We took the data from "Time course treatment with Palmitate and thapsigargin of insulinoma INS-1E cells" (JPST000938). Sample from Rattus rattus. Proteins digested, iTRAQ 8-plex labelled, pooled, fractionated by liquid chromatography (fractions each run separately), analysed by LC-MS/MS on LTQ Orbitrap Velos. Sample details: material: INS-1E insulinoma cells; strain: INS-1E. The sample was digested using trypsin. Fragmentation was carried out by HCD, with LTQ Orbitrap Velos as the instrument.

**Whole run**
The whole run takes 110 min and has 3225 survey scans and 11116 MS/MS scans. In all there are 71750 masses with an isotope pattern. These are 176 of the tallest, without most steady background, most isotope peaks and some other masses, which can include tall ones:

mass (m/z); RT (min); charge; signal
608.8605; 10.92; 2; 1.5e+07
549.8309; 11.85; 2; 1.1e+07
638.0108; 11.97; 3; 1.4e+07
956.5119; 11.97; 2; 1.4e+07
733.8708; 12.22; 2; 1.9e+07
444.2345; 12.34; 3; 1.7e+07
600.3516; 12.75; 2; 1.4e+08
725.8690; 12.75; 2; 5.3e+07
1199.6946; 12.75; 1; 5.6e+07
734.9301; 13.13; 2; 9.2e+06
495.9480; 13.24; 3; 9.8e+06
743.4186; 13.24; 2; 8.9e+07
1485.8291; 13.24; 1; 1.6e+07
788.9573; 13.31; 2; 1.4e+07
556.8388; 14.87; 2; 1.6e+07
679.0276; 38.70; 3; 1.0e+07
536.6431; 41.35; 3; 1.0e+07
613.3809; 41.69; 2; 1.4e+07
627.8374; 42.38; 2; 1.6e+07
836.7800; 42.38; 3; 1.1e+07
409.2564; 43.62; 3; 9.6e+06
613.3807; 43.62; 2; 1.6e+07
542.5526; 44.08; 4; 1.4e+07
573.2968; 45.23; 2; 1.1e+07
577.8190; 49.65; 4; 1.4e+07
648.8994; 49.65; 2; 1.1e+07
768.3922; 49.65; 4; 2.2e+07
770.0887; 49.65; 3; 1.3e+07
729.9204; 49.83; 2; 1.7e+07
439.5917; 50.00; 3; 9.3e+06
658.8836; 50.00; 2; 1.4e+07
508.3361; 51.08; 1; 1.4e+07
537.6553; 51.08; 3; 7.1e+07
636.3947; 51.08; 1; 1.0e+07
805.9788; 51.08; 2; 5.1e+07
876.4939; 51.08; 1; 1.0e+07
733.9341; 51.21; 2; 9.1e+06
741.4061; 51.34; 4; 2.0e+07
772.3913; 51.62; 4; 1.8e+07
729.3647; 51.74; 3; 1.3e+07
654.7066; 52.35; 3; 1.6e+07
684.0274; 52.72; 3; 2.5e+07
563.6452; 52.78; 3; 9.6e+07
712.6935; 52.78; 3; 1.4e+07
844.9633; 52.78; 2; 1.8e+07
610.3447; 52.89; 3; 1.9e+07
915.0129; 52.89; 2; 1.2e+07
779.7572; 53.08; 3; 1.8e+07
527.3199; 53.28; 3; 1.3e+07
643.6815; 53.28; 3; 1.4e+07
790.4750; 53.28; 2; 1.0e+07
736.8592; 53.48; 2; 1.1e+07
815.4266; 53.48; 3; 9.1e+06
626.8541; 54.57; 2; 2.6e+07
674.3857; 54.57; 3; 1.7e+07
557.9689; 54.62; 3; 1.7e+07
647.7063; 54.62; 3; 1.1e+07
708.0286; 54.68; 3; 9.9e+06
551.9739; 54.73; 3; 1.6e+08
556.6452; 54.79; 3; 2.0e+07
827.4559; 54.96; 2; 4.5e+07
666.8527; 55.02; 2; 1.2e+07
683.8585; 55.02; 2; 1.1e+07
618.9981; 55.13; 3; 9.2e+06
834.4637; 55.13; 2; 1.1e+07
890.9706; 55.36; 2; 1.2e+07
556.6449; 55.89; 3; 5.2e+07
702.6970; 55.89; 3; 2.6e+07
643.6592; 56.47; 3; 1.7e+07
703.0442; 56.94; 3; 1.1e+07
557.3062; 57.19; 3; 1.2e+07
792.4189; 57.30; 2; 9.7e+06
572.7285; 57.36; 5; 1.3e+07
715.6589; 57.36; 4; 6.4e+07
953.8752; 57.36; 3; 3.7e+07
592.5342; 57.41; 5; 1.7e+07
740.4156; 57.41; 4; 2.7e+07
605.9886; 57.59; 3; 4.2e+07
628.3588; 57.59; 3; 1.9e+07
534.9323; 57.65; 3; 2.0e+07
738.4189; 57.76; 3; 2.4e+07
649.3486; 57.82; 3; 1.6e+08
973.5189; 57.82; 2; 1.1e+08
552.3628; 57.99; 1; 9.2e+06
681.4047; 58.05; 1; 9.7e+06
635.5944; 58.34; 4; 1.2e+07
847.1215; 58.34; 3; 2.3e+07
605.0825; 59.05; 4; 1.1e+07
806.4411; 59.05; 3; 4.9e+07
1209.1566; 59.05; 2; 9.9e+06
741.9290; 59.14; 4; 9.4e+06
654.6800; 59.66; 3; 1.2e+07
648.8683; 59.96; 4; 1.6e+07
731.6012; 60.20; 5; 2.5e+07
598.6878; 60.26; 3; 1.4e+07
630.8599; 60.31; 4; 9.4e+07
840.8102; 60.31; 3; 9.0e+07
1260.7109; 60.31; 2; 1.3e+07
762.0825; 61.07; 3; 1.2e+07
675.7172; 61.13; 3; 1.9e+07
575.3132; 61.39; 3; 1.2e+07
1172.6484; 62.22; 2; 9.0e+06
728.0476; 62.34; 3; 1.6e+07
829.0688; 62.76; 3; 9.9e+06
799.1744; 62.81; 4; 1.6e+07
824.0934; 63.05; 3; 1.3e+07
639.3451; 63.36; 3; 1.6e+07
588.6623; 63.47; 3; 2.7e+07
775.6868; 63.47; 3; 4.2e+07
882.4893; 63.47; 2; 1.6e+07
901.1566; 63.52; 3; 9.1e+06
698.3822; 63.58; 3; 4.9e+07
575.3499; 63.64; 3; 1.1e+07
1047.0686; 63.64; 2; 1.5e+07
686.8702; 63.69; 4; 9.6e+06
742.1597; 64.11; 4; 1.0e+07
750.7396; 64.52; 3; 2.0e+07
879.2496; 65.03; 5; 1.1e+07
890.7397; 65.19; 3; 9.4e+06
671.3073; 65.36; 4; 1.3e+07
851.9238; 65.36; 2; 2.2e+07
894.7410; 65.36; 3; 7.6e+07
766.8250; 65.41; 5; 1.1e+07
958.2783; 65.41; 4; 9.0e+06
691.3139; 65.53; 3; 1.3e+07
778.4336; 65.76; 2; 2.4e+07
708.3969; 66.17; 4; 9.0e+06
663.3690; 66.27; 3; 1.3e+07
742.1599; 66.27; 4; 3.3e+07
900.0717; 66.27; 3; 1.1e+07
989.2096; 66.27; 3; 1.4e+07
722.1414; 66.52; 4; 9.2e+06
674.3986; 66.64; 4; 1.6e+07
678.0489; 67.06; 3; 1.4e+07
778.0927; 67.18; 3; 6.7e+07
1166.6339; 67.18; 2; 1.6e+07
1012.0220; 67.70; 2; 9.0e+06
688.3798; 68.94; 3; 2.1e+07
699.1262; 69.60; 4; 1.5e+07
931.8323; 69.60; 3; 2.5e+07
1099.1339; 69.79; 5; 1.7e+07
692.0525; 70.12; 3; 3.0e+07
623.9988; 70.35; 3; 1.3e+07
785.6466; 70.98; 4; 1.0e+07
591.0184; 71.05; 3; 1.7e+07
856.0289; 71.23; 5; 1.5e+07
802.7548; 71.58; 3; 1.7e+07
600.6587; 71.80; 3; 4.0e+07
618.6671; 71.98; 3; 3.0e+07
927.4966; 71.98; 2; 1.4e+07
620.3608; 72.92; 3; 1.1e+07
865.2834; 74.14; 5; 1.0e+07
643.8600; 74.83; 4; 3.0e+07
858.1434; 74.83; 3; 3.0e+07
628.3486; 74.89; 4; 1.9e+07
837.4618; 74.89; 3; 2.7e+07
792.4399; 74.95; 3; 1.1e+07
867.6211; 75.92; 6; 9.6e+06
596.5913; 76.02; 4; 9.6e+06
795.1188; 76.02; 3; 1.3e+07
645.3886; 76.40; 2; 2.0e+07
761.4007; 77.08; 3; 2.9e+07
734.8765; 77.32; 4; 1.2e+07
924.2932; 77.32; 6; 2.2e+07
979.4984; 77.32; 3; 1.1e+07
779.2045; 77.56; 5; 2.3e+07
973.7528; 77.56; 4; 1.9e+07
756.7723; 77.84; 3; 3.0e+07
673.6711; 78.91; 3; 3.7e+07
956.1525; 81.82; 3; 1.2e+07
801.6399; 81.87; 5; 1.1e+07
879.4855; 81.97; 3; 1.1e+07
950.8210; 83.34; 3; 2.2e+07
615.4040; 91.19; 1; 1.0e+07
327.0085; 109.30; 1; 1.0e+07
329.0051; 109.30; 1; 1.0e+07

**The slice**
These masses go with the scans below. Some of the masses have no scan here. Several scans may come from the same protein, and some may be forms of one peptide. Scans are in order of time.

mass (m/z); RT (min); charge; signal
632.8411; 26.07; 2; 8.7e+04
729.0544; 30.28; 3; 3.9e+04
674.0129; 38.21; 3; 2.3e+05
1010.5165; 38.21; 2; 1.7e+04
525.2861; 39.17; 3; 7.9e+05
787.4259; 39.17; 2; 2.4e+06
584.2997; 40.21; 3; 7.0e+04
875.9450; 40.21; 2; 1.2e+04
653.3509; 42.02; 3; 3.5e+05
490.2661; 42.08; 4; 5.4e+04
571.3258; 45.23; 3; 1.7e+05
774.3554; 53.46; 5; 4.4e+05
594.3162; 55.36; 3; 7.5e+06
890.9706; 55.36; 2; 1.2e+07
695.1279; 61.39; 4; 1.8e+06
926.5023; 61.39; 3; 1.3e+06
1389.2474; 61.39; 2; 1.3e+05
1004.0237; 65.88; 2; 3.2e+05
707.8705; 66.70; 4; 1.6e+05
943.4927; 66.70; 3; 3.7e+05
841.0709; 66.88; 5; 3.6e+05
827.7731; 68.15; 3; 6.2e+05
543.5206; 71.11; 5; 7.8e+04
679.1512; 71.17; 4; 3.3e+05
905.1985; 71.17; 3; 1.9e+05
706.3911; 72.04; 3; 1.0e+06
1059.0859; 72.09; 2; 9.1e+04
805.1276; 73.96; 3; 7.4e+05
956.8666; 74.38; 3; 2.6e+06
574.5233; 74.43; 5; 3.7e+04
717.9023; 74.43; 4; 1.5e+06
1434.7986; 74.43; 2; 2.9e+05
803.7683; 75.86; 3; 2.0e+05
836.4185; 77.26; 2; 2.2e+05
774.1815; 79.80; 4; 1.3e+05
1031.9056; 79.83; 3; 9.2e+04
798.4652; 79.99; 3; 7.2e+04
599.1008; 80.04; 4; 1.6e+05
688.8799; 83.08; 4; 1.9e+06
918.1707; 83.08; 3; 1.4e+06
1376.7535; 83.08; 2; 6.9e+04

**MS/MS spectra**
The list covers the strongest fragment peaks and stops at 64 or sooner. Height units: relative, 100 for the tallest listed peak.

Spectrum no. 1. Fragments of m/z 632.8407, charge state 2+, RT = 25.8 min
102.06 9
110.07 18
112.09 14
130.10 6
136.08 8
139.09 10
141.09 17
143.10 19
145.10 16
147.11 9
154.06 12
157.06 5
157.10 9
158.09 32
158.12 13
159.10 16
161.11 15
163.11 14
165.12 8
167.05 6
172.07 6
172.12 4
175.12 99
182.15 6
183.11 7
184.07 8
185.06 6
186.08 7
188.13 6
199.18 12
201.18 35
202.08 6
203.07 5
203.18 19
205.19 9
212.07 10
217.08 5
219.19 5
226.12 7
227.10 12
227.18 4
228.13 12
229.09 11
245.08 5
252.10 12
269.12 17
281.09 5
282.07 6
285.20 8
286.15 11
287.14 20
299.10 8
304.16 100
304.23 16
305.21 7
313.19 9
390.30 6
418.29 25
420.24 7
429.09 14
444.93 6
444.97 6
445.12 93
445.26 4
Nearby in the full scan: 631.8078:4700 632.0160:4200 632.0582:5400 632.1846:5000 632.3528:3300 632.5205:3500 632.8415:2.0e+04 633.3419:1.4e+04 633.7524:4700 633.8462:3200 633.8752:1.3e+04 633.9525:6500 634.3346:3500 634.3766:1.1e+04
Putative peptide: [iTRAQ8plex]-LLNNSDER
P(correct): 90%
Fragment assignments:
175.12 → y1
304.16 → y2
418.29 → b1
158.09 → y1-NH3
286.15 → y2-H2O
287.14 → y2-NH3
390.30 → a1
102.06 → E immonium
112.09 → R-NH3 immonium
305.21 → cleaved tag

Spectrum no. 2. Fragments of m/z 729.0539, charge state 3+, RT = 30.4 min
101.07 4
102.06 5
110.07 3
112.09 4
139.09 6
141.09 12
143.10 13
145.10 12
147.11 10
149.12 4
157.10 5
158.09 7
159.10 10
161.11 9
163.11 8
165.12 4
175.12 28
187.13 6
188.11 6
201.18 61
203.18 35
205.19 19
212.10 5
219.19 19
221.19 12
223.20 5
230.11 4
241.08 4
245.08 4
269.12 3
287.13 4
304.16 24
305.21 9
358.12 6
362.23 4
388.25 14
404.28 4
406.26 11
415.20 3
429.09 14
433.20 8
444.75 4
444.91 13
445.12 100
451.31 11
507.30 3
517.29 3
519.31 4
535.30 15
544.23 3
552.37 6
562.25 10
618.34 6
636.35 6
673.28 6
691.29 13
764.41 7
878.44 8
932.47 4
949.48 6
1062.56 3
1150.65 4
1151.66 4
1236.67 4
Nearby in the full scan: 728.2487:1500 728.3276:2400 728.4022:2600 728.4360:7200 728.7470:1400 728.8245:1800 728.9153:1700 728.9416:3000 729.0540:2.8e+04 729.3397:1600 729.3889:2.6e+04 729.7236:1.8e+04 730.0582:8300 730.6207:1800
Putative peptide: [iTRAQ8plex]-TETQNALK[iTRAQ8plex]EEEER
P(correct): 99%
Fragment assignments:
175.12 → y1
304.16 → y2
433.20 → y3
562.25 → y4
691.29 → y5
1236.67 → y7
406.26 → b1
535.30 → b2
636.35 → b3
764.41 → b4
878.44 → b5
949.48 → b6
1062.56 → b7
158.09 → y1-NH3
287.13 → y2-NH3
415.20 → y3-H2O
544.23 → y4-H2O
673.28 → y5-H2O
517.29 → b2-H2O
618.34 → b3-H2O
932.47 → b6-NH3
507.30 → a2
101.07 → Q immonium
102.06 → E immonium
112.09 → R-NH3 immonium
305.21 → cleaved tag

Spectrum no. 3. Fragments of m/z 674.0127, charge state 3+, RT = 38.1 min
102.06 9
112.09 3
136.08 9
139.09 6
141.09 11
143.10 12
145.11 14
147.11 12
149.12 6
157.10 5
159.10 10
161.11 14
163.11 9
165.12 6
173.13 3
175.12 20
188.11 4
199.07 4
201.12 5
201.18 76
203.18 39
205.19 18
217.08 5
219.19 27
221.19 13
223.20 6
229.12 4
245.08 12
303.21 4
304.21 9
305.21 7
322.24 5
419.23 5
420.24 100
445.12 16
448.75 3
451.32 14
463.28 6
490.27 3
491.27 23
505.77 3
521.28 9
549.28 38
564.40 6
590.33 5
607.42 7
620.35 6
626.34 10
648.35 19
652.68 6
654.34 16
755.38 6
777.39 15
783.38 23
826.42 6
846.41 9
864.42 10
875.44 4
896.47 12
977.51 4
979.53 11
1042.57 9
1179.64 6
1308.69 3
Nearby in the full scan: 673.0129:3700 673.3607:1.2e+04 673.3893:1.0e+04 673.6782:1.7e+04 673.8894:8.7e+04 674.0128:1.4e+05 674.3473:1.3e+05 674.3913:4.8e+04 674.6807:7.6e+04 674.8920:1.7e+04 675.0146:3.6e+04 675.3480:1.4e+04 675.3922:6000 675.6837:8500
Putative peptide: [iTRAQ8plex]-DEVESLM[Oxidation]C[Carbamidomethyl]EK[iTRAQ8plex]R
P(correct): 99%
Fragment assignments:
175.12 → y1
607.42 → y2
304.21 → y2 2+
448.75 → y4 2+
420.24 → b1
549.28 → b2
648.35 → b3
777.39 → b4
864.42 → b5
977.51 → b6
979.53 → y5-CH4SO
1179.64 → y7-CH4SO
1308.69 → y8-CH4SO
846.41 → b5-H2O
521.28 → a2
620.35 → a3
652.68 → parent-CH4SO 3+
102.06 → E immonium
112.09 → R-NH3 immonium
305.21 → cleaved tag

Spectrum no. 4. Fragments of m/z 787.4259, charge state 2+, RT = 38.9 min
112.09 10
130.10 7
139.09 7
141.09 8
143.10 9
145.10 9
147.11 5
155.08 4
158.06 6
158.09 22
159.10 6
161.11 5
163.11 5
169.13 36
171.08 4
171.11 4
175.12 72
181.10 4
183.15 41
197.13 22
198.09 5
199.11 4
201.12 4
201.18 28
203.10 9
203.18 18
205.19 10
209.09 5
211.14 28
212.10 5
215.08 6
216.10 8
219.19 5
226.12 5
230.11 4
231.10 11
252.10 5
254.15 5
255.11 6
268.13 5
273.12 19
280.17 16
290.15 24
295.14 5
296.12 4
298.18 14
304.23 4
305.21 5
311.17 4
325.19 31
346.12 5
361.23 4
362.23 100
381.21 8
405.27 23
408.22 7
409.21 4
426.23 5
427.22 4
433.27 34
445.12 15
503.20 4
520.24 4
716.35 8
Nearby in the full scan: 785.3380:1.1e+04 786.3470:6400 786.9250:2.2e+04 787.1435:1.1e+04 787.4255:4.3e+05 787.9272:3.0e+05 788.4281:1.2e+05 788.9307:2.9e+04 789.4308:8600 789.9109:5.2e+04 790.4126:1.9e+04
Putative peptide: [iTRAQ8plex]-GAPLNTPVTEDR
P(correct): 99%
Fragment assignments:
175.12 → y1
290.15 → y2
520.24 → y4
716.35 → y6
409.21 → y7 2+
362.23 → b1
433.27 → b2
158.09 → y1-NH3
273.12 → y2-NH3
503.20 → y4-NH3
405.27 → a2
280.17 → int TPV-H2O
298.18 → int TPV
325.19 → int PLN
346.12 → int TED
426.23 → int PLNT
427.22 → int PVTE
112.09 → R-NH3 immonium
305.21 → cleaved tag

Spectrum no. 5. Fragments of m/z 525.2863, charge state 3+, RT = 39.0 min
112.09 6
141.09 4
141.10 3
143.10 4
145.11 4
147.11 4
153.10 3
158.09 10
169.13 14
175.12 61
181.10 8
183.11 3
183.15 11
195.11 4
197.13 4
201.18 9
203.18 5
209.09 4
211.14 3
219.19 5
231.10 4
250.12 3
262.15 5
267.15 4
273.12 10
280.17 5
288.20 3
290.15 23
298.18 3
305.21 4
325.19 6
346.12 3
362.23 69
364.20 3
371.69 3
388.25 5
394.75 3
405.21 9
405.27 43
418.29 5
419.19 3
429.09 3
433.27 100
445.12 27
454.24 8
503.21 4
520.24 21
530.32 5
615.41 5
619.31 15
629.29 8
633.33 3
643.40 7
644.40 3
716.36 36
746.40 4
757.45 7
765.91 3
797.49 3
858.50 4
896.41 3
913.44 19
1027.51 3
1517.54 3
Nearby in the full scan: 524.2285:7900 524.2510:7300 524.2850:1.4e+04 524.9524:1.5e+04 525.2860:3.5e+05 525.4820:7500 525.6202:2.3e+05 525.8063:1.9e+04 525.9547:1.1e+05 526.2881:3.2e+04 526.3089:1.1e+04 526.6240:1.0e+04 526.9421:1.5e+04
The same neutral mass as scan 4, in a different charge state and at about the same time. Recurring here: scan 4's b1, b2, y1, y2, y4 and y6.
Putative peptide: [iTRAQ8plex]-GAPLNTPVTEDR
P(correct): 99%
Fragment assignments:
175.12 → y1
290.15 → y2
419.19 → y3
520.24 → y4
619.31 → y5
716.36 → y6
362.23 → b1
433.27 → b2
530.32 → b3
643.40 → b4
757.45 → b5
858.50 → b6
158.09 → y1-NH3
273.12 → y2-NH3
503.21 → y4-NH3
913.44 → y8-H2O
1027.51 → y9-NH3
405.27 → a2
615.41 → a4
169.13 → int PV-CO
183.15 → int PL-CO
197.13 → int PV
211.14 → int PL
231.10 → int TE
280.17 → int TPV-H2O
298.18 → int TPV
325.19 → int PLN
346.12 → int TED
112.09 → R-NH3 immonium
305.21 → cleaved tag
644.40 → b4 M+1

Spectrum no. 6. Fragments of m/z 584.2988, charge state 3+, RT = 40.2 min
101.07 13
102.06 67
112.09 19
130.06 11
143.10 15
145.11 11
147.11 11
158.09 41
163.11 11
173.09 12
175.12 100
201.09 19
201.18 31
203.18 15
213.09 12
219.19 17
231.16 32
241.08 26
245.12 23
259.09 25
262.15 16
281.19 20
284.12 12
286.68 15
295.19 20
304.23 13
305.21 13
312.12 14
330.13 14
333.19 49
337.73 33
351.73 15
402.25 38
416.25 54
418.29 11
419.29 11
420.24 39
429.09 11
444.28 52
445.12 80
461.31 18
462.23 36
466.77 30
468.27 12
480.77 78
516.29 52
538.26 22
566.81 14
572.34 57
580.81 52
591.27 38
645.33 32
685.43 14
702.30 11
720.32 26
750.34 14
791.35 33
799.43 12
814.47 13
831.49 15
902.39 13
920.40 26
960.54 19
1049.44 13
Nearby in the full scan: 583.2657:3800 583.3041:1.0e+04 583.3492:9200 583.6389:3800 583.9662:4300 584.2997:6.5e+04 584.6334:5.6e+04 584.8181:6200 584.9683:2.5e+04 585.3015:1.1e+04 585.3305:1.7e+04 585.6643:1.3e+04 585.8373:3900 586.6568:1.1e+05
Putative peptide: [iTRAQ8plex]-RQLEEAEEEASR
P(correct): 99%
Fragment assignments:
175.12 → y1
262.15 → y2
333.19 → y3
462.23 → y4
591.27 → y5
720.32 → y6
791.35 → y7
920.40 → y8
1049.44 → y9
461.31 → b1
231.16 → b1 2+
295.19 → b2 2+
351.73 → b3 2+
831.49 → b4
416.25 → b4 2+
960.54 → b5
480.77 → b5 2+
516.29 → b6 2+
580.81 → b7 2+
645.33 → b8 2+
158.09 → y1-NH3
245.12 → y2-NH3
702.30 → y6-H2O
902.39 → y8-H2O
572.34 → b2-NH3
286.68 → b2-NH3 2+
685.43 → b3-NH3
814.47 → b4-NH3
173.09 → int EA-CO
201.09 → int EA
241.08 → int EE-H2O
259.09 → int EE
312.12 → int EEA-H2O
330.13 → int EEA
101.07 → Q immonium
102.06 → E immonium
112.09 → R-NH3 immonium
305.21 → cleaved tag

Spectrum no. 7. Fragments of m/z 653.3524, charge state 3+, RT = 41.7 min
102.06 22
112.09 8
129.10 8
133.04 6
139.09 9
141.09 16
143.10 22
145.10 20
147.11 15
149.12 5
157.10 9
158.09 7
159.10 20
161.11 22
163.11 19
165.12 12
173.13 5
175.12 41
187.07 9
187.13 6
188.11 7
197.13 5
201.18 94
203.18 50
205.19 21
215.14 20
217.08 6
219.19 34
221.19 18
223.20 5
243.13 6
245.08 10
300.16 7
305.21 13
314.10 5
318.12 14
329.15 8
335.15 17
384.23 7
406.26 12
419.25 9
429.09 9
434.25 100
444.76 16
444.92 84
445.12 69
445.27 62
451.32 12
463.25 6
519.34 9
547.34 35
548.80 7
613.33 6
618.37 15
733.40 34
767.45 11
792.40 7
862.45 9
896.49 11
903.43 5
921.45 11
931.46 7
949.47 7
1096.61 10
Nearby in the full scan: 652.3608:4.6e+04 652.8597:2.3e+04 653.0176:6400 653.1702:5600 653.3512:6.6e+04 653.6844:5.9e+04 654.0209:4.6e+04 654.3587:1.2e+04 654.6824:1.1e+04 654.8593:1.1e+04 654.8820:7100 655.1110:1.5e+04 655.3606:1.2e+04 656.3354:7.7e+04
Putative peptide: [iTRAQ8plex]-ELADESLEK[iTRAQ8plex]C[Carbamidomethyl]R
P(correct): 99%
Fragment assignments:
175.12 → y1
335.15 → y2
767.45 → y3
384.23 → y3 2+
896.49 → y4
1096.61 → y6
548.80 → y6 2+
613.33 → y7 2+
434.25 → b1
547.34 → b2
618.37 → b3
733.40 → b4
862.45 → b5
949.47 → b6
158.09 → y1-NH3
318.12 → y2-NH3
931.46 → b6-H2O
406.26 → a1
519.34 → a2
300.16 → int LAD
102.06 → E immonium
112.09 → R-NH3 immonium
133.04 → C(cam) immonium
305.21 → cleaved tag

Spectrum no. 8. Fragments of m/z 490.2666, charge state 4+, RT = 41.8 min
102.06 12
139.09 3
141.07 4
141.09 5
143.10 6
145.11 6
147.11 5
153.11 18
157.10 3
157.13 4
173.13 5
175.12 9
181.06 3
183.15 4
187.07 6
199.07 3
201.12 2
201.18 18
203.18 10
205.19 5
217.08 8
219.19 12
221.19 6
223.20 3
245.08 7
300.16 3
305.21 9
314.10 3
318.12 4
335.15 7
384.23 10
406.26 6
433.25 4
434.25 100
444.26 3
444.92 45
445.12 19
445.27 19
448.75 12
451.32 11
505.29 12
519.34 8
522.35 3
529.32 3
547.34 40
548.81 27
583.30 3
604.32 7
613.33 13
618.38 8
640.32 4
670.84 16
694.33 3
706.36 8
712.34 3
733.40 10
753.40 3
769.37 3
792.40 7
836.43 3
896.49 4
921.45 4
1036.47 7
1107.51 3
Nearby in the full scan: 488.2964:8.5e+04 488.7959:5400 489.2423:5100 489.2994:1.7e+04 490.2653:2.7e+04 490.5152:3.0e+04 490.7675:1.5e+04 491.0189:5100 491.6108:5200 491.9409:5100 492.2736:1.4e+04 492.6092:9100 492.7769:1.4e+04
Same neutral mass as scan 7, at another charge and at about the same time. Shared peaks include scan 7's b3, b4, y1, y2, y3 2+, y4, y6 2+ and y7 2+.
Putative peptide: [iTRAQ8plex]-ELADESLEK[iTRAQ8plex]C[Carbamidomethyl]R
P(correct): 99%
Fragment assignments:
175.12 → y1
335.15 → y2
384.23 → y3 2+
896.49 → y4
448.75 → y4 2+
505.29 → y5 2+
548.81 → y6 2+
613.33 → y7 2+
670.84 → y8 2+
706.36 → y9 2+
434.25 → b1
547.34 → b2
618.38 → b3
733.40 → b4
318.12 → y2-NH3
604.32 → y7-H2O 2+
529.32 → b2-H2O
406.26 → a1
519.34 → a2
173.13 → int SL-CO
187.07 → int AD
199.07 → int ES-H2O
201.12 → int SL
217.08 → int ES
245.08 → int DE
300.16 → int LAD
102.06 → E immonium
305.21 → cleaved tag

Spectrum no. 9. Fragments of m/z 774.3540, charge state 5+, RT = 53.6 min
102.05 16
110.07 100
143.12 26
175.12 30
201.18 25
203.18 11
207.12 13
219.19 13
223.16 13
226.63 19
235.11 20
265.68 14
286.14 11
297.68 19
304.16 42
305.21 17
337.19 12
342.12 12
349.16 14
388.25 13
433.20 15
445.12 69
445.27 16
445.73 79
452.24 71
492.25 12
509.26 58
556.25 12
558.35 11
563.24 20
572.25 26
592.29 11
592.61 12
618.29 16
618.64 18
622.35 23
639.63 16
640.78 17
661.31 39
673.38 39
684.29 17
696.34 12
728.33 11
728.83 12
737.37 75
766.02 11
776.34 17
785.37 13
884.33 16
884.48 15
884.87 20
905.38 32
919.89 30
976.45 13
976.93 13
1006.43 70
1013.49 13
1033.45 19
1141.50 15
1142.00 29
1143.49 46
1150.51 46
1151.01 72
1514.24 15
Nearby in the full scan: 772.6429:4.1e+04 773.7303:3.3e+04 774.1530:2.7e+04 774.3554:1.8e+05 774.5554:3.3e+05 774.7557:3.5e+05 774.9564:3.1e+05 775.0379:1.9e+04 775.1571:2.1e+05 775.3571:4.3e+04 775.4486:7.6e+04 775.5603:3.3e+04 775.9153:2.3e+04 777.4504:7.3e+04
Putative peptide: [iTRAQ8plex]-M[Oxidation]GIDFETGM[Oxidation]HIPHNLAGDEVSHHTEDVEEER
P(correct): 99%
Fragment assignments:
175.12 → y1
304.16 → y2
433.20 → y3
661.31 → y5
776.34 → y6
905.38 → y7
1006.43 → y8
1143.49 → y9
572.25 → y9 2+
640.78 → y10 2+
684.29 → y11 2+
919.89 → y16 2+
1033.45 → y18 2+
1150.51 → y20 2+
452.24 → b1
509.26 → b2
622.35 → b3
737.37 → b4
1013.49 → b6
728.33 → b10 2+
639.63 → b14 3+
563.24 → y9-H2O 2+
1141.50 → y20-H2O 2+
1142.00 → y20-NH3 2+
445.27 → b2-CH4SO
558.35 → b3-CH4SO
673.38 → b4-CH4SO
286.14 → int GID
342.12 → int GM[Oxidation]H
349.16 → int PHN
102.05 → E immonium
110.07 → H immonium
305.21 → cleaved tag
728.83 → b10 2+ M+1
1151.01 → y20 2+ M+1

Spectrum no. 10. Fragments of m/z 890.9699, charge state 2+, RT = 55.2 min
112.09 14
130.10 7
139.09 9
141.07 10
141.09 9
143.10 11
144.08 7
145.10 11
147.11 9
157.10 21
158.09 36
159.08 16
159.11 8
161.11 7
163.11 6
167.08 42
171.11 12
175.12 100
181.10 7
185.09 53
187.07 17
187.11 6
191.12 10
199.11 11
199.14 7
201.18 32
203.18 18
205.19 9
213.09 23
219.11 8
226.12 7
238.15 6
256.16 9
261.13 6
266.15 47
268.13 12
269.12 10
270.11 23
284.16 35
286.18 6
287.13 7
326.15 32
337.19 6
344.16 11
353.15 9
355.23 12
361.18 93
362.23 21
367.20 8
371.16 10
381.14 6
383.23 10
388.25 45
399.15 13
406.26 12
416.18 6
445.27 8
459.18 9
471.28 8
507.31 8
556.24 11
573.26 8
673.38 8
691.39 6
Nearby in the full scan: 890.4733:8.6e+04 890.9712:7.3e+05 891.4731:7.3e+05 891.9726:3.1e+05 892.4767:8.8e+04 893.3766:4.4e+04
Putative peptide: [iTRAQ8plex]-TTPSVVAFTPDGER
P(correct): 90%
Fragment assignments:
175.12 → y1
361.18 → y3
573.26 → y5
406.26 → b1
507.31 → b2
691.39 → b4
158.09 → y1-NH3
287.13 → y2-NH3
344.16 → y3-NH3
459.18 → y4-NH3
556.24 → y5-NH3
673.38 → b4-H2O
266.15 → int PSV-H2O
270.11 → int PDG
284.16 → int PSV
286.18 → int SVV
371.16 → int TPDG
383.23 → int PSVV
399.15 → int PDGE
112.09 → R-NH3 immonium

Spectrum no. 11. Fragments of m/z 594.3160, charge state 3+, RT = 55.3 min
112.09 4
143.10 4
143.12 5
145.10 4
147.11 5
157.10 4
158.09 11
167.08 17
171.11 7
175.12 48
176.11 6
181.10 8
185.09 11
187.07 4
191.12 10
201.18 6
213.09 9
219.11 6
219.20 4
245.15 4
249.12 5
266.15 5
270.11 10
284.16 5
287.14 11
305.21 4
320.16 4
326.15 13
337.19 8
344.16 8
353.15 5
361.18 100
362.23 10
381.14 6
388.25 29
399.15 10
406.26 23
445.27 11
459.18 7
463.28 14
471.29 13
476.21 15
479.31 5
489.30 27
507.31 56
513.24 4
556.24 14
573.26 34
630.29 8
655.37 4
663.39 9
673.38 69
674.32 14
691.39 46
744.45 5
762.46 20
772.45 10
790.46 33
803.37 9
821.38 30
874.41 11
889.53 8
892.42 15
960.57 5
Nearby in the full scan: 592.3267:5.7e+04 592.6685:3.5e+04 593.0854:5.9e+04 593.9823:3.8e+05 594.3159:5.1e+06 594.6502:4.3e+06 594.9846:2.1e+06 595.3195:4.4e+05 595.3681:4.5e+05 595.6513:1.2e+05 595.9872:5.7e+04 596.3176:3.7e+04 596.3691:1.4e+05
Same neutral mass as scan 10, at another charge and at about the same time. The peaks in common include that scan's b1, b2, b4, y1, y3 and y5.
Putative peptide: [iTRAQ8plex]-TTPSVVAFTPDGER
P(correct): 99%
Fragment assignments:
175.12 → y1
361.18 → y3
181.10 → y3 2+
476.21 → y4
573.26 → y5
287.14 → y5 2+
674.32 → y6
821.38 → y7
892.42 → y8
406.26 → b1
507.31 → b2
691.39 → b4
790.46 → b5
889.53 → b6
960.57 → b7
158.09 → y1-NH3
344.16 → y3-NH3
459.18 → y4-NH3
556.24 → y5-NH3
803.37 → y7-H2O
874.41 → y8-H2O
489.30 → b2-H2O
673.38 → b4-H2O
772.45 → b5-H2O
479.31 → a2
663.39 → a4
762.46 → a5
143.12 → int VA-CO
157.10 → int PS-CO
167.08 → int PS-H2O
171.11 → int VA
185.09 → int PS
187.07 → int GE
191.12 → int AF-CO
213.09 → int PD
219.11 → int AF
249.12 → int FT
266.15 → int PSV-H2O
270.11 → int PDG
284.16 → int PSV
320.16 → int AFT
399.15 → int PDGE
112.09 → R-NH3 immonium
305.21 → cleaved tag

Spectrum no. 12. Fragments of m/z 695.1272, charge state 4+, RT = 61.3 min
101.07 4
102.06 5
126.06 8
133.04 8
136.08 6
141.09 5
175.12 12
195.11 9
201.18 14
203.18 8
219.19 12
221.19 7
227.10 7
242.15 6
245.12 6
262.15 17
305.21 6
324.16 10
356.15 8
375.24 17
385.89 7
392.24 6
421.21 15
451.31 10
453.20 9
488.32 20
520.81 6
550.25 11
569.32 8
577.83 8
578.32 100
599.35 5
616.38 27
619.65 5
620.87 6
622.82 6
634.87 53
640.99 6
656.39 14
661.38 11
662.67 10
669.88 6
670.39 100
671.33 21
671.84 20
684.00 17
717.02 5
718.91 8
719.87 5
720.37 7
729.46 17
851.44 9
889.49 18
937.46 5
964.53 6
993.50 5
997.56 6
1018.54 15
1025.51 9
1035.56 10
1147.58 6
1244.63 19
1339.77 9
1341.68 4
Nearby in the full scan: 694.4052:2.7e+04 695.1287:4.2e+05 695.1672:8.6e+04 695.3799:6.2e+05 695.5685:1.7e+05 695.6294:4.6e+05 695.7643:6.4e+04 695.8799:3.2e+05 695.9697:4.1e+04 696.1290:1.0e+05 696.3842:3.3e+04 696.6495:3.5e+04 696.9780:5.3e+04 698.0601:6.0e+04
Putative peptide: [iTRAQ8plex]-SSEK[iTRAQ8plex]DLAPPPEEC[Carbamidomethyl]LQLISR
P(correct): 99%
Fragment assignments:
175.12 → y1
262.15 → y2
375.24 → y3
488.32 → y4
616.38 → y5
729.46 → y6
889.49 → y7
1018.54 → y8
1147.58 → y9
1244.63 → y10
622.82 → y10 2+
1341.68 → y11
671.33 → y11 2+
719.87 → y12 2+
392.24 → b1
520.81 → b4 2+
578.32 → b5 2+
634.87 → b6 2+
1339.77 → b7
670.39 → b7 2+
718.91 → b8 2+
245.12 → y2-NH3
599.35 → y5-NH3
569.32 → b5-H2O 2+
661.38 → b7-H2O 2+
195.11 → int PP
227.10 → int PE
242.15 → int LQ
324.16 → int PPE
356.15 → int PEE
421.21 → int PPPE
453.20 → int PPEE
550.25 → int PPPEE
101.07 → Q immonium
102.06 → E immonium
133.04 → C(cam) immonium
305.21 → cleaved tag
671.84 → y11 2+ M+1
720.37 → y12 2+ M+1

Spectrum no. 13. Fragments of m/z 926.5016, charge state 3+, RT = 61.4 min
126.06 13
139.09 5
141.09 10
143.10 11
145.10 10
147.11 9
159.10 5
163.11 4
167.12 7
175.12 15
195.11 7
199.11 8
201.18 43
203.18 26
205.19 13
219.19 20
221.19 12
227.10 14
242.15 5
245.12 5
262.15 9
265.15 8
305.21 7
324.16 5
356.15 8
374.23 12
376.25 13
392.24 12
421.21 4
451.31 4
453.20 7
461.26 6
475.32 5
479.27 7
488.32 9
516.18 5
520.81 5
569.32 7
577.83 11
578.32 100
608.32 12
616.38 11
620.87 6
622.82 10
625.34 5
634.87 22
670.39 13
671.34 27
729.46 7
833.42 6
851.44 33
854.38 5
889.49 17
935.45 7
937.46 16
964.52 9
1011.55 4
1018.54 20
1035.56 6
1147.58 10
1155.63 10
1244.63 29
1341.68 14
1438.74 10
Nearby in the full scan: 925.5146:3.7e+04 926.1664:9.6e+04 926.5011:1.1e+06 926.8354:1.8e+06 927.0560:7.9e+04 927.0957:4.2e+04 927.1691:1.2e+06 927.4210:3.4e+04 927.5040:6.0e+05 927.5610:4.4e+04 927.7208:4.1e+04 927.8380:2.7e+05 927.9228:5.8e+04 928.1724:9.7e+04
The same neutral mass as scan 12, in a different charge state and at about the same time. Recurring here: that scan's y6, y7, y8, y9, y10, y10 2+, y11 and y11 2+.
Putative peptide: [iTRAQ8plex]-SSEK[iTRAQ8plex]DLAPPPEEC[Carbamidomethyl]LQLISR
P(correct): 99%
Fragment assignments:
175.12 → y1
262.15 → y2
488.32 → y4
616.38 → y5
729.46 → y6
889.49 → y7
1018.54 → y8
1147.58 → y9
1244.63 → y10
622.82 → y10 2+
1341.68 → y11
671.34 → y11 2+
1438.74 → y12
392.24 → b1
479.27 → b2
608.32 → b3
520.81 → b4 2+
1155.63 → b5
578.32 → b5 2+
634.87 → b6 2+
670.39 → b7 2+
245.12 → y2-NH3
461.26 → b2-H2O
569.32 → b5-H2O 2+
167.12 → int PP-CO
195.11 → int PP
199.11 → int PE-CO
227.10 → int PE
242.15 → int LQ
324.16 → int PPE
356.15 → int PEE
421.21 → int PPPE
453.20 → int PPEE
516.18 → int PEEC[Carbamidomethyl]
305.21 → cleaved tag

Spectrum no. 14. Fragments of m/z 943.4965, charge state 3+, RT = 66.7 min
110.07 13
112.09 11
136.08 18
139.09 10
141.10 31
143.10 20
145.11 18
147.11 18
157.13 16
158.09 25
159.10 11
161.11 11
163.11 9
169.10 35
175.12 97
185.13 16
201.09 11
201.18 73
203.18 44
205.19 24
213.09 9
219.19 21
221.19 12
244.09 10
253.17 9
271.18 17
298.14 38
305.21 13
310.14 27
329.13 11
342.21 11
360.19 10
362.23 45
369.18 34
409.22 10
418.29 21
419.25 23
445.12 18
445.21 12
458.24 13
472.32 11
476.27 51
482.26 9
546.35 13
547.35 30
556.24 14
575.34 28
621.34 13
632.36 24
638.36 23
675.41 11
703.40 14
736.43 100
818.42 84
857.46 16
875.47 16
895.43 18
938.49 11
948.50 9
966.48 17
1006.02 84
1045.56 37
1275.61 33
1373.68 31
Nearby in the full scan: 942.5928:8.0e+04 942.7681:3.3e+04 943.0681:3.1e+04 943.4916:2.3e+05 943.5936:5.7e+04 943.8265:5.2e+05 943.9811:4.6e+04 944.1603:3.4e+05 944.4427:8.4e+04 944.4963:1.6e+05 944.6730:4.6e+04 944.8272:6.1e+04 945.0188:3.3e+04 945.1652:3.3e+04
Putative peptide: [iTRAQ8plex]-GGGVGADPAEALRPAC[Carbamidomethyl]PPDYTLALR
P(correct): 99%
Fragment assignments:
175.12 → y1
472.32 → y4
736.43 → y6
948.50 → y8
1045.56 → y9
1373.68 → y12
857.46 → y15 2+
1006.02 → y18 2+
362.23 → b1
419.25 → b2
476.27 → b3
575.34 → b4
632.36 → b5
703.40 → b6
818.42 → b7
158.09 → y1-NH3
271.18 → y2-NH3
342.21 → y3-NH3
547.35 → a4
675.41 → a6
141.10 → int PA-CO
157.13 → int AL-CO
169.10 → int PA
185.13 → int AL
201.09 → int AE
213.09 → int DP
244.09 → int GAD
298.14 → int PAE
310.14 → int PPD
329.13 → int PAC[Carbamidomethyl]
369.18 → int PAEA
482.26 → int PAEAL
638.36 → int PAEALR
112.09 → R-NH3 immonium
136.08 → Y immonium
305.21 → cleaved tag

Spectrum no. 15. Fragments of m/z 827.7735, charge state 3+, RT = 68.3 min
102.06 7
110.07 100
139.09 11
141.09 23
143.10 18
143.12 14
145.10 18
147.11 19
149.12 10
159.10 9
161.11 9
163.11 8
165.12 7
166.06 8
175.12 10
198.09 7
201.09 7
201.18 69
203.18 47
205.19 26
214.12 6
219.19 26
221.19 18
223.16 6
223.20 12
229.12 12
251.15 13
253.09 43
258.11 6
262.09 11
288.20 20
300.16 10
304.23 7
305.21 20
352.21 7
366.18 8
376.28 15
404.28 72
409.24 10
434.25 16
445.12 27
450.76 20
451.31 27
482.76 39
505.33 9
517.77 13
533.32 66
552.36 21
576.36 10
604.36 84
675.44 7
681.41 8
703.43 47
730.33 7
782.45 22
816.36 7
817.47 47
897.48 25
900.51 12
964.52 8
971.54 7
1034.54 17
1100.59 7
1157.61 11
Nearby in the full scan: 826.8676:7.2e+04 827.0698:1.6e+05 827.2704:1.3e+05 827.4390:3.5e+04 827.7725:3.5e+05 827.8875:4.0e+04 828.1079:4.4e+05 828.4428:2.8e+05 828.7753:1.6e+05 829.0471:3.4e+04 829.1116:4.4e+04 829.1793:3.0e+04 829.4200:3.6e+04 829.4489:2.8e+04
Putative peptide: [iTRAQ8plex]-VEAVNM[Oxidation]AEGIIHDTETK[iTRAQ8plex]
P(correct): 99%
Fragment assignments:
451.31 → y1
552.36 → y2
681.41 → y3
782.45 → y4
897.48 → y5
1034.54 → y6
517.77 → y6 2+
404.28 → b1
533.32 → b2
604.36 → b3
703.43 → b4
817.47 → b5
900.51 → b6-CH4SO
971.54 → b7-CH4SO
1100.59 → b8-CH4SO
1157.61 → b9-CH4SO
376.28 → a1
505.33 → a2
576.36 → a3
675.44 → a4
201.09 → int EA
214.12 → int VN
223.16 → int IH-CO
251.15 → int IH
253.09 → int HD
258.11 → int AEG
262.09 → int NM[Oxidation]
300.16 → int EAV
366.18 → int IHD
102.06 → E immonium
110.07 → H immonium
305.21 → cleaved tag

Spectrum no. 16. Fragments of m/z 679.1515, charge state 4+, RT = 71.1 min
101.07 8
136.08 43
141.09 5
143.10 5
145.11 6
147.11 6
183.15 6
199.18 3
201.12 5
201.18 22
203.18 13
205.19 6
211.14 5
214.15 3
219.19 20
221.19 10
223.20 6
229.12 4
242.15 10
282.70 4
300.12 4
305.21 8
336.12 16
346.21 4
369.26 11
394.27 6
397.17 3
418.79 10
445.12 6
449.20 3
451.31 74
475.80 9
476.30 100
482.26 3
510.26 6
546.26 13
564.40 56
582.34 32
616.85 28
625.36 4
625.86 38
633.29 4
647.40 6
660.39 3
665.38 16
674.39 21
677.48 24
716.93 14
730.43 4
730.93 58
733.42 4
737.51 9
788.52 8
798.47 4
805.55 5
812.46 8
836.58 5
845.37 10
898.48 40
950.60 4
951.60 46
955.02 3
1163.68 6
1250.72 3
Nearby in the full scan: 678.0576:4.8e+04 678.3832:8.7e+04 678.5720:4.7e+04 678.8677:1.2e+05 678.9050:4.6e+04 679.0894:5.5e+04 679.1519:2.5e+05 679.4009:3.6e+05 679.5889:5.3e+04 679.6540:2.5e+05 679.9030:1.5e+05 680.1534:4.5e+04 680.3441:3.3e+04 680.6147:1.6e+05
Putative peptide: [iTRAQ8plex]-K[iTRAQ8plex]VDPDSPLYGDLQLLK[iTRAQ8plex]
P(correct): 99%
Fragment assignments:
451.31 → y1
564.40 → y2
282.70 → y2 2+
677.48 → y3
805.55 → y4
737.51 → b1
369.26 → b1 2+
836.58 → b2
418.79 → b2 2+
951.60 → b3
476.30 → b3 2+
1163.68 → b5
582.34 → b5 2+
1250.72 → b6
625.86 → b6 2+
674.39 → b7 2+
730.93 → b8 2+
812.46 → b9 2+
898.48 → b11 2+
955.02 → b12 2+
788.52 → y4-NH3
616.85 → b6-H2O 2+
665.38 → b7-H2O 2+
183.15 → int PL-CO
201.12 → int DL-CO
211.14 → int PL
214.15 → int LQ-CO
229.12 → int DL
242.15 → int LQ
300.12 → int PDS
336.12 → int YGD
397.17 → int PDSP
449.20 → int LYGD
510.26 → int PDSPL
546.26 → int PLYGD
101.07 → Q immonium
136.08 → Y immonium
305.21 → cleaved tag

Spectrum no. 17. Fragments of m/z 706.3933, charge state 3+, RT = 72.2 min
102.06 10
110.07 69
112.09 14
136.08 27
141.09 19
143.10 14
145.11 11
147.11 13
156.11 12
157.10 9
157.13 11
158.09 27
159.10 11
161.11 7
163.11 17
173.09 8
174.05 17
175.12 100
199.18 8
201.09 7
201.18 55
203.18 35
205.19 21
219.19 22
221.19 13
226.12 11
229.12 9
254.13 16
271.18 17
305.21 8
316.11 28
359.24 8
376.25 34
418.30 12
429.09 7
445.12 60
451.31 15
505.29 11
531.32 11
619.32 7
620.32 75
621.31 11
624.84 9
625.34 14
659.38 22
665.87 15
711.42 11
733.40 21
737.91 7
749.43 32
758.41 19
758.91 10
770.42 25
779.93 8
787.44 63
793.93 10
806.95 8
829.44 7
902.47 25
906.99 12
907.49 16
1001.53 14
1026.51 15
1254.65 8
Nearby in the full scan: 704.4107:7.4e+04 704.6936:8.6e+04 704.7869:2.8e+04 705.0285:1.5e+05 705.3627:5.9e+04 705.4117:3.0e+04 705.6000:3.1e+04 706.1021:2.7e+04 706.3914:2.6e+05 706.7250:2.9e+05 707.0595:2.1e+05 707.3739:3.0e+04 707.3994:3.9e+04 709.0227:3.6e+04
Putative peptide: [iTRAQ8plex]-AEDLLNRVDQGAATALR
P(correct): 99%
Fragment assignments:
175.12 → y1
359.24 → y3
531.32 → y5
659.38 → y7
787.44 → y8
902.47 → y9
1001.53 → y10
749.43 → y14 2+
806.95 → y15 2+
376.25 → b1
505.29 → b2
620.32 → b3
733.40 → b4
665.87 → b9 2+
758.41 → b11 2+
793.93 → b12 2+
829.44 → b13 2+
158.09 → y1-NH3
271.18 → y2-NH3
770.42 → y8-NH3
1254.65 → y12-NH3
906.99 → b15-NH3 2+
173.09 → int AT
229.12 → int DL
102.06 → E immonium
112.09 → R-NH3 immonium
305.21 → cleaved tag
621.31 → b3 M+1
758.91 → b11 2+ M+1
907.49 → b15-NH3 2+ M+1

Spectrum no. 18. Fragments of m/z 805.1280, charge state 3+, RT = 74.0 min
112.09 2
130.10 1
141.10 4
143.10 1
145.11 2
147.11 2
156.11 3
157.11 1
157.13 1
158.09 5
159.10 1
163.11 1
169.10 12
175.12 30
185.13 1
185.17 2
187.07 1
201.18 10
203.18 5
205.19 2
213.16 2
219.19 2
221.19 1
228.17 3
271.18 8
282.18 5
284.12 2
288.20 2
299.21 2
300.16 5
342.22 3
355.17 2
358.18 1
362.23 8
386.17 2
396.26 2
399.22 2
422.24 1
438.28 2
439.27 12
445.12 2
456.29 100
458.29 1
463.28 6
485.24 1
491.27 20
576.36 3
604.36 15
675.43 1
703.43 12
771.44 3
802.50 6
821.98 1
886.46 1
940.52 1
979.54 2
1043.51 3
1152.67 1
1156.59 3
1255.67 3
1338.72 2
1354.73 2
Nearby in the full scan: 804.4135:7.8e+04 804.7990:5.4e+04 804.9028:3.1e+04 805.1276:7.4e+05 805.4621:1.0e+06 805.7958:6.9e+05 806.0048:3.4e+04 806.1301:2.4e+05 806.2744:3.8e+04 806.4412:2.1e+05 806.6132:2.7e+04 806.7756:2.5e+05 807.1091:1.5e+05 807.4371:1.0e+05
Putative peptide: [iTRAQ8plex]-GEIVVIGATNRLDSIDPALR
P(correct): 99%
Fragment assignments:
175.12 → y1
288.20 → y2
456.29 → y4
771.44 → y7
886.46 → y8
362.23 → b1
491.27 → b2
604.36 → b3
703.43 → b4
802.50 → b5
821.98 → b13 2+
979.54 → b16 2+
157.11 → y1-H2O
158.09 → y1-NH3
271.18 → y2-NH3
342.22 → y3-NH3
438.28 → y4-H2O
439.27 → y4-NH3
463.28 → a2
576.36 → a3
675.43 → a4
141.10 → int PA-CO
157.13 → int AL-CO
169.10 → int PA
185.13 → int AL
185.17 → int IV-CO
213.16 → int IV
282.18 → int PAL
284.12 → int DPA
112.09 → R-NH3 immonium

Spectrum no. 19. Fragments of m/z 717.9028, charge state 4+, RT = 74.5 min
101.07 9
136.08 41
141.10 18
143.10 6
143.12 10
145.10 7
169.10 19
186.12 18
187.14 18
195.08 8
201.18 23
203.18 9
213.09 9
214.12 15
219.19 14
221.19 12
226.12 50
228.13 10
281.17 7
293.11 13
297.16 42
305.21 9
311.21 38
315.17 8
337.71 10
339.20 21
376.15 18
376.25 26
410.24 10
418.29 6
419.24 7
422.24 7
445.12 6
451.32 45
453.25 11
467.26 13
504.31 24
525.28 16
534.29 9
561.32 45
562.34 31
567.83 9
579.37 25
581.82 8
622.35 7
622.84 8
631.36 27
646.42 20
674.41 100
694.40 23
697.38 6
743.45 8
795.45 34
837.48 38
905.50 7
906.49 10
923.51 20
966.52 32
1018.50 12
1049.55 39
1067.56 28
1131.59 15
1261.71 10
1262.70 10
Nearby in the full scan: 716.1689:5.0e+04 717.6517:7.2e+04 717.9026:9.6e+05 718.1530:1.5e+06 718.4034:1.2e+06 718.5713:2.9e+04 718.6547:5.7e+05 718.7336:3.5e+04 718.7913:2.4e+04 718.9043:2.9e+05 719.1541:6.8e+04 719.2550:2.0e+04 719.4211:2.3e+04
Putative peptide: [iTRAQ8plex]-AQGLYETINVTIPAGIQTDQK[iTRAQ8plex]
P(correct): 99%
Fragment assignments:
451.32 → y1
579.37 → y2
694.40 → y3
795.45 → y4
923.51 → y5
1261.71 → y9
631.36 → y9 2+
376.25 → b1
504.31 → b2
561.32 → b3
674.41 → b4
837.48 → b5
966.52 → b6
1067.56 → b7
562.34 → y2-NH3
905.50 → y5-H2O
906.49 → y5-NH3
453.25 → y5-H2O 2+
622.35 → y9-H2O 2+
622.84 → y9-NH3 2+
1049.55 → b7-H2O
646.42 → a4
141.10 → int PA-CO
169.10 → int PA
186.12 → int NV-CO
214.12 → int NV
226.12 → int PAG
228.13 → int IN
293.11 → int YE
297.16 → int NVT-H2O
315.17 → int NVT
339.20 → int IPAG
467.26 → int PAGIQ
101.07 → Q immonium
136.08 → Y immonium
305.21 → cleaved tag
1262.70 → y9 M+1

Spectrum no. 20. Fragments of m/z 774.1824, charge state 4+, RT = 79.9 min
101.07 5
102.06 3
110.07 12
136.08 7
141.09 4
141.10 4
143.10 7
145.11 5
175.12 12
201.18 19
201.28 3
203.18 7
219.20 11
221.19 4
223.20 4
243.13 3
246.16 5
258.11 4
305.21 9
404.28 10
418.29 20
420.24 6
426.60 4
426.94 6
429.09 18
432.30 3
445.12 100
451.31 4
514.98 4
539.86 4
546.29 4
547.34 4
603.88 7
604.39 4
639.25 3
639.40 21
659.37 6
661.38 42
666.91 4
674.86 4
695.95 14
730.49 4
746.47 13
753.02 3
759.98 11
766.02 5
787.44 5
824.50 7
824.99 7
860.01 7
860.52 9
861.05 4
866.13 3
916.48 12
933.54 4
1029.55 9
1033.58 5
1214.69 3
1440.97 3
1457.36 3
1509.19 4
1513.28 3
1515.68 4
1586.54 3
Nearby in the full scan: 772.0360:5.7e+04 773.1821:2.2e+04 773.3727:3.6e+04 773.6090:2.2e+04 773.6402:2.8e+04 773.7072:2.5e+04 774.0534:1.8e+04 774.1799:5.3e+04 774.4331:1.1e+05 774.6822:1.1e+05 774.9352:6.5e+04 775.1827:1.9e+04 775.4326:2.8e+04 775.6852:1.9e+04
Putative peptide: [iTRAQ8plex]-VLK[iTRAQ8plex]EQALQEAM[Oxidation]AQLEQLELER
P(correct): 99%
Fragment assignments:
175.12 → y1
546.29 → y4
659.37 → y5
787.44 → y6
916.48 → y7
1029.55 → y8
404.28 → b1
539.86 → b4 2+
603.88 → b5 2+
639.40 → b6 2+
695.95 → b7 2+
759.98 → b8 2+
824.50 → b9 2+
860.01 → b10 2+
933.54 → b11 2+
101.07 → Q immonium
102.06 → E immonium
305.21 → cleaved tag
604.39 → b5 2+ M+1
860.52 → b10 2+ M+1

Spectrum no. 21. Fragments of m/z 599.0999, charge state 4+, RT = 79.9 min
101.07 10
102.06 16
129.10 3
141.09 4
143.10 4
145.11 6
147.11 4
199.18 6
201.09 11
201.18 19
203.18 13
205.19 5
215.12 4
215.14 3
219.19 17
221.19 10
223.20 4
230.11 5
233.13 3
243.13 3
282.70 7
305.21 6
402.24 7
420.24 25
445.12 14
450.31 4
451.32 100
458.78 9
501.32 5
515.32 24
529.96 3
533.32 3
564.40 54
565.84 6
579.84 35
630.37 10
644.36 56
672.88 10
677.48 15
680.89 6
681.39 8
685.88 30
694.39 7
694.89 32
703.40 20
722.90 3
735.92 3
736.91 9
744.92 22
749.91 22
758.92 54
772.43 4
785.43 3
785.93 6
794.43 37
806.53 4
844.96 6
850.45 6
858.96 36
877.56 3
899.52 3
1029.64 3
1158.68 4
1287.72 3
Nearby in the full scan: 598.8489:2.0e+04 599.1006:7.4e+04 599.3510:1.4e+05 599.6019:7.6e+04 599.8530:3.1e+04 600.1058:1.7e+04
Putative peptide: [iTRAQ8plex]-DINRLLEETQAELLK[iTRAQ8plex]
P(correct): 99%
Fragment assignments:
451.32 → y1
564.40 → y2
282.70 → y2 2+
677.48 → y3
806.53 → y4
877.56 → y5
420.24 → b1
533.32 → b2
402.24 → b4 2+
458.78 → b5 2+
1029.64 → b6
515.32 → b6 2+
1158.68 → b7
579.84 → b7 2+
1287.72 → b8
644.36 → b8 2+
694.89 → b9 2+
758.92 → b10 2+
794.43 → b11 2+
858.96 → b12 2+
899.52 → b5-NH3
685.88 → b9-H2O 2+
749.91 → b10-H2O 2+
785.43 → b11-H2O 2+
785.93 → b11-NH3 2+
850.45 → b12-NH3 2+
201.09 → int AE
215.14 → int LE-CO
230.11 → int TQ
243.13 → int LE
101.07 → Q immonium
102.06 → E immonium
305.21 → cleaved tag

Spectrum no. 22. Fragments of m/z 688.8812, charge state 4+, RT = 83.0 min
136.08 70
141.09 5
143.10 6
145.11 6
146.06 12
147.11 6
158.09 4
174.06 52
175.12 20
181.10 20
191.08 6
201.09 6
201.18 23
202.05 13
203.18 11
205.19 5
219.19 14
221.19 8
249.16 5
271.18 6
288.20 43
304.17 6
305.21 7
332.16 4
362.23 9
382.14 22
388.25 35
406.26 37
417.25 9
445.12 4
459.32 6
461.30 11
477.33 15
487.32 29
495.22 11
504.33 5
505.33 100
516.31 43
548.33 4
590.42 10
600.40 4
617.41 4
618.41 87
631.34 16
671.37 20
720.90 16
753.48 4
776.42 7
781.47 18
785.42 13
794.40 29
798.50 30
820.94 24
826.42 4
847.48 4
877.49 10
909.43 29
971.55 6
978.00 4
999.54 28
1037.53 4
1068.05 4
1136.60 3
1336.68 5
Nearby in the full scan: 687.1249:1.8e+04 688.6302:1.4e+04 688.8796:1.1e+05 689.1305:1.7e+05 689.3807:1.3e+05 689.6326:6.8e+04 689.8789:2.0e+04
Putative peptide: [iTRAQ8plex]-TVIYW[Dioxidation]LAEVK[iTRAQ8plex]DYDVEIR
P(correct): 90%
Fragment assignments:
175.12 → y1
288.20 → y2
417.25 → y3
516.31 → y4
631.34 → y5
794.40 → y6
909.43 → y7
671.37 → y8 2+
720.90 → y9 2+
785.42 → y10 2+
820.94 → y11 2+
877.49 → y12 2+
1068.05 → y14 2+
406.26 → b1
505.33 → b2
618.41 → b3
781.47 → b4
999.54 → b5
158.09 → y1-NH3
271.18 → y2-NH3
978.00 → y13-NH3 2+
487.32 → b2-H2O
600.40 → b3-H2O
971.55 → b11-NH3 2+
477.33 → a2
590.42 → a3
753.48 → a4
201.09 → int AE
304.17 → int W[Dioxidation]L-CO
332.16 → int W[Dioxidation]L
382.14 → int YW[Dioxidation]
495.22 → int IYW[Dioxidation]
548.33 → int K[iTRAQ8plex]D
826.42 → int K[iTRAQ8plex]DYD
136.08 → Y immonium
305.21 → cleaved tag

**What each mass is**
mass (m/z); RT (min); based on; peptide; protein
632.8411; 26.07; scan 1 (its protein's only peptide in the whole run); [iTRAQ8plex]-LLNNSDER; Arid4b (rests on one peptide)
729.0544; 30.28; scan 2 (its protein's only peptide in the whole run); [iTRAQ8plex]-TETQNALK[iTRAQ8plex]EEEER; Atrx (rests on one peptide)
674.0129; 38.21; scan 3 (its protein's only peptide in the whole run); [iTRAQ8plex]-DEVESLM[Oxidation]C[Carbamidomethyl]EK[iTRAQ8plex]R; Pkn1 (rests on one peptide)
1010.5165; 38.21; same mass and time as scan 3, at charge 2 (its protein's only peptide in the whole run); [iTRAQ8plex]-DEVESLM[Oxidation]C[Carbamidomethyl]EK[iTRAQ8plex]R; Pkn1 (rests on one peptide)
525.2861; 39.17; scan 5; [iTRAQ8plex]-GAPLNTPVTEDR; Etfdh
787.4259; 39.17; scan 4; [iTRAQ8plex]-GAPLNTPVTEDR; Etfdh
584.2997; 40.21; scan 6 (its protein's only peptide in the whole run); [iTRAQ8plex]-RQLEEAEEEASR; Myh14 (rests on one peptide)
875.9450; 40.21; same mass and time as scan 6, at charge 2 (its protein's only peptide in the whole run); [iTRAQ8plex]-RQLEEAEEEASR; Myh14 (rests on one peptide)
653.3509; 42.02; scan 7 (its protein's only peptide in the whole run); [iTRAQ8plex]-ELADESLEK[iTRAQ8plex]C[Carbamidomethyl]R; Acss2 (rests on one peptide)
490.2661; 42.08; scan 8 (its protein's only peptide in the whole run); [iTRAQ8plex]-ELADESLEK[iTRAQ8plex]C[Carbamidomethyl]R; Acss2 (rests on one peptide)
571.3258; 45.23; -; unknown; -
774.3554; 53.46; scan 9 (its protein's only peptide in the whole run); [iTRAQ8plex]-M[Oxidation]GIDFETGM[Oxidation]HIPHNLAGDEVSHHTEDVEEER; Brpf1 (rests on one peptide)
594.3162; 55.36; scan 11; [iTRAQ8plex]-TTPSVVAFTPDGER; Hspa9
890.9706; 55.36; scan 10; [iTRAQ8plex]-TTPSVVAFTPDGER; Hspa9
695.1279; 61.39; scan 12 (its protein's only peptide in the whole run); [iTRAQ8plex]-SSEK[iTRAQ8plex]DLAPPPEEC[Carbamidomethyl]LQLISR; Nup88 (rests on one peptide)
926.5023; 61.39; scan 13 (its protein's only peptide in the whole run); [iTRAQ8plex]-SSEK[iTRAQ8plex]DLAPPPEEC[Carbamidomethyl]LQLISR; Nup88 (rests on one peptide)
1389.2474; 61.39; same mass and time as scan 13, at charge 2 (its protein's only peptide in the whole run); [iTRAQ8plex]-SSEK[iTRAQ8plex]DLAPPPEEC[Carbamidomethyl]LQLISR; Nup88 (rests on one peptide)
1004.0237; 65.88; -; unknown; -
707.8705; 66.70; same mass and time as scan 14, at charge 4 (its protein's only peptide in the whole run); [iTRAQ8plex]-GGGVGADPAEALRPAC[Carbamidomethyl]PPDYTLALR; Nlgn2 (rests on one peptide)
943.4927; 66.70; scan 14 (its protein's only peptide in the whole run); [iTRAQ8plex]-GGGVGADPAEALRPAC[Carbamidomethyl]PPDYTLALR; Nlgn2 (rests on one peptide)
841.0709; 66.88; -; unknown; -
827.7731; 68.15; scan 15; [iTRAQ8plex]-VEAVNM[Oxidation]AEGIIHDTETK[iTRAQ8plex]; Hspa9
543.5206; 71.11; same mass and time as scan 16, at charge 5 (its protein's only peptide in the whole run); [iTRAQ8plex]-K[iTRAQ8plex]VDPDSPLYGDLQLLK[iTRAQ8plex]; Ube2q2l (rests on one peptide)
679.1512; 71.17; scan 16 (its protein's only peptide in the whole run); [iTRAQ8plex]-K[iTRAQ8plex]VDPDSPLYGDLQLLK[iTRAQ8plex]; Ube2q2l (rests on one peptide)
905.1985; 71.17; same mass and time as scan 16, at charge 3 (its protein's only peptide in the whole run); [iTRAQ8plex]-K[iTRAQ8plex]VDPDSPLYGDLQLLK[iTRAQ8plex]; Ube2q2l (rests on one peptide)
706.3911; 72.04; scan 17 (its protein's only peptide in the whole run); [iTRAQ8plex]-AEDLLNRVDQGAATALR; Golga5 (rests on one peptide)
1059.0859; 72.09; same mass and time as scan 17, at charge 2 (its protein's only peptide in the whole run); [iTRAQ8plex]-AEDLLNRVDQGAATALR; Golga5 (rests on one peptide)
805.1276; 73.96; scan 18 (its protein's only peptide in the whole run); [iTRAQ8plex]-GEIVVIGATNRLDSIDPALR; Atad2 (rests on one peptide)
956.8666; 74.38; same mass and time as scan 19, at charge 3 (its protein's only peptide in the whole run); [iTRAQ8plex]-AQGLYETINVTIPAGIQTDQK[iTRAQ8plex]; Dnaja3 (rests on one peptide)
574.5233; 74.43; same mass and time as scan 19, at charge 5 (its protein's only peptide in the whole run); [iTRAQ8plex]-AQGLYETINVTIPAGIQTDQK[iTRAQ8plex]; Dnaja3 (rests on one peptide)
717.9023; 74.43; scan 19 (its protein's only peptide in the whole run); [iTRAQ8plex]-AQGLYETINVTIPAGIQTDQK[iTRAQ8plex]; Dnaja3 (rests on one peptide)
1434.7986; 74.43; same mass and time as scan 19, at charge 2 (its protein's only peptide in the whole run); [iTRAQ8plex]-AQGLYETINVTIPAGIQTDQK[iTRAQ8plex]; Dnaja3 (rests on one peptide)
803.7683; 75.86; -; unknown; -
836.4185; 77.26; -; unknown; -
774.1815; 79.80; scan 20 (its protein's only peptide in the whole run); [iTRAQ8plex]-VLK[iTRAQ8plex]EQALQEAM[Oxidation]AQLEQLELER; Swap70 (rests on one peptide)
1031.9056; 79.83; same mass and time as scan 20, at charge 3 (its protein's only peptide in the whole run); [iTRAQ8plex]-VLK[iTRAQ8plex]EQALQEAM[Oxidation]AQLEQLELER; Swap70 (rests on one peptide)
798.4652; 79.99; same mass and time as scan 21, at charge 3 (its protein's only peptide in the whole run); [iTRAQ8plex]-DINRLLEETQAELLK[iTRAQ8plex]; Srcin1 (rests on one peptide)
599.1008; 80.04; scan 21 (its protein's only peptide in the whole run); [iTRAQ8plex]-DINRLLEETQAELLK[iTRAQ8plex]; Srcin1 (rests on one peptide)
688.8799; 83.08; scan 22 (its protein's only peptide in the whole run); [iTRAQ8plex]-TVIYW[Dioxidation]LAEVK[iTRAQ8plex]DYDVEIR; Nudt2 (rests on one peptide)
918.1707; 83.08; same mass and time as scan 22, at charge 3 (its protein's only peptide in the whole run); [iTRAQ8plex]-TVIYW[Dioxidation]LAEVK[iTRAQ8plex]DYDVEIR; Nudt2 (rests on one peptide)
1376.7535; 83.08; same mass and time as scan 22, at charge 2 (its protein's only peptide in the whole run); [iTRAQ8plex]-TVIYW[Dioxidation]LAEVK[iTRAQ8plex]DYDVEIR; Nudt2 (rests on one peptide)

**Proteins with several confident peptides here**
- Scans 10, 11 and 15: 2 peptides of Stress-70 protein, mitochondrial (Hspa9, P48721, Rattus norvegicus). These scans cover residues 86-99 and 579-595 of its 679 residues.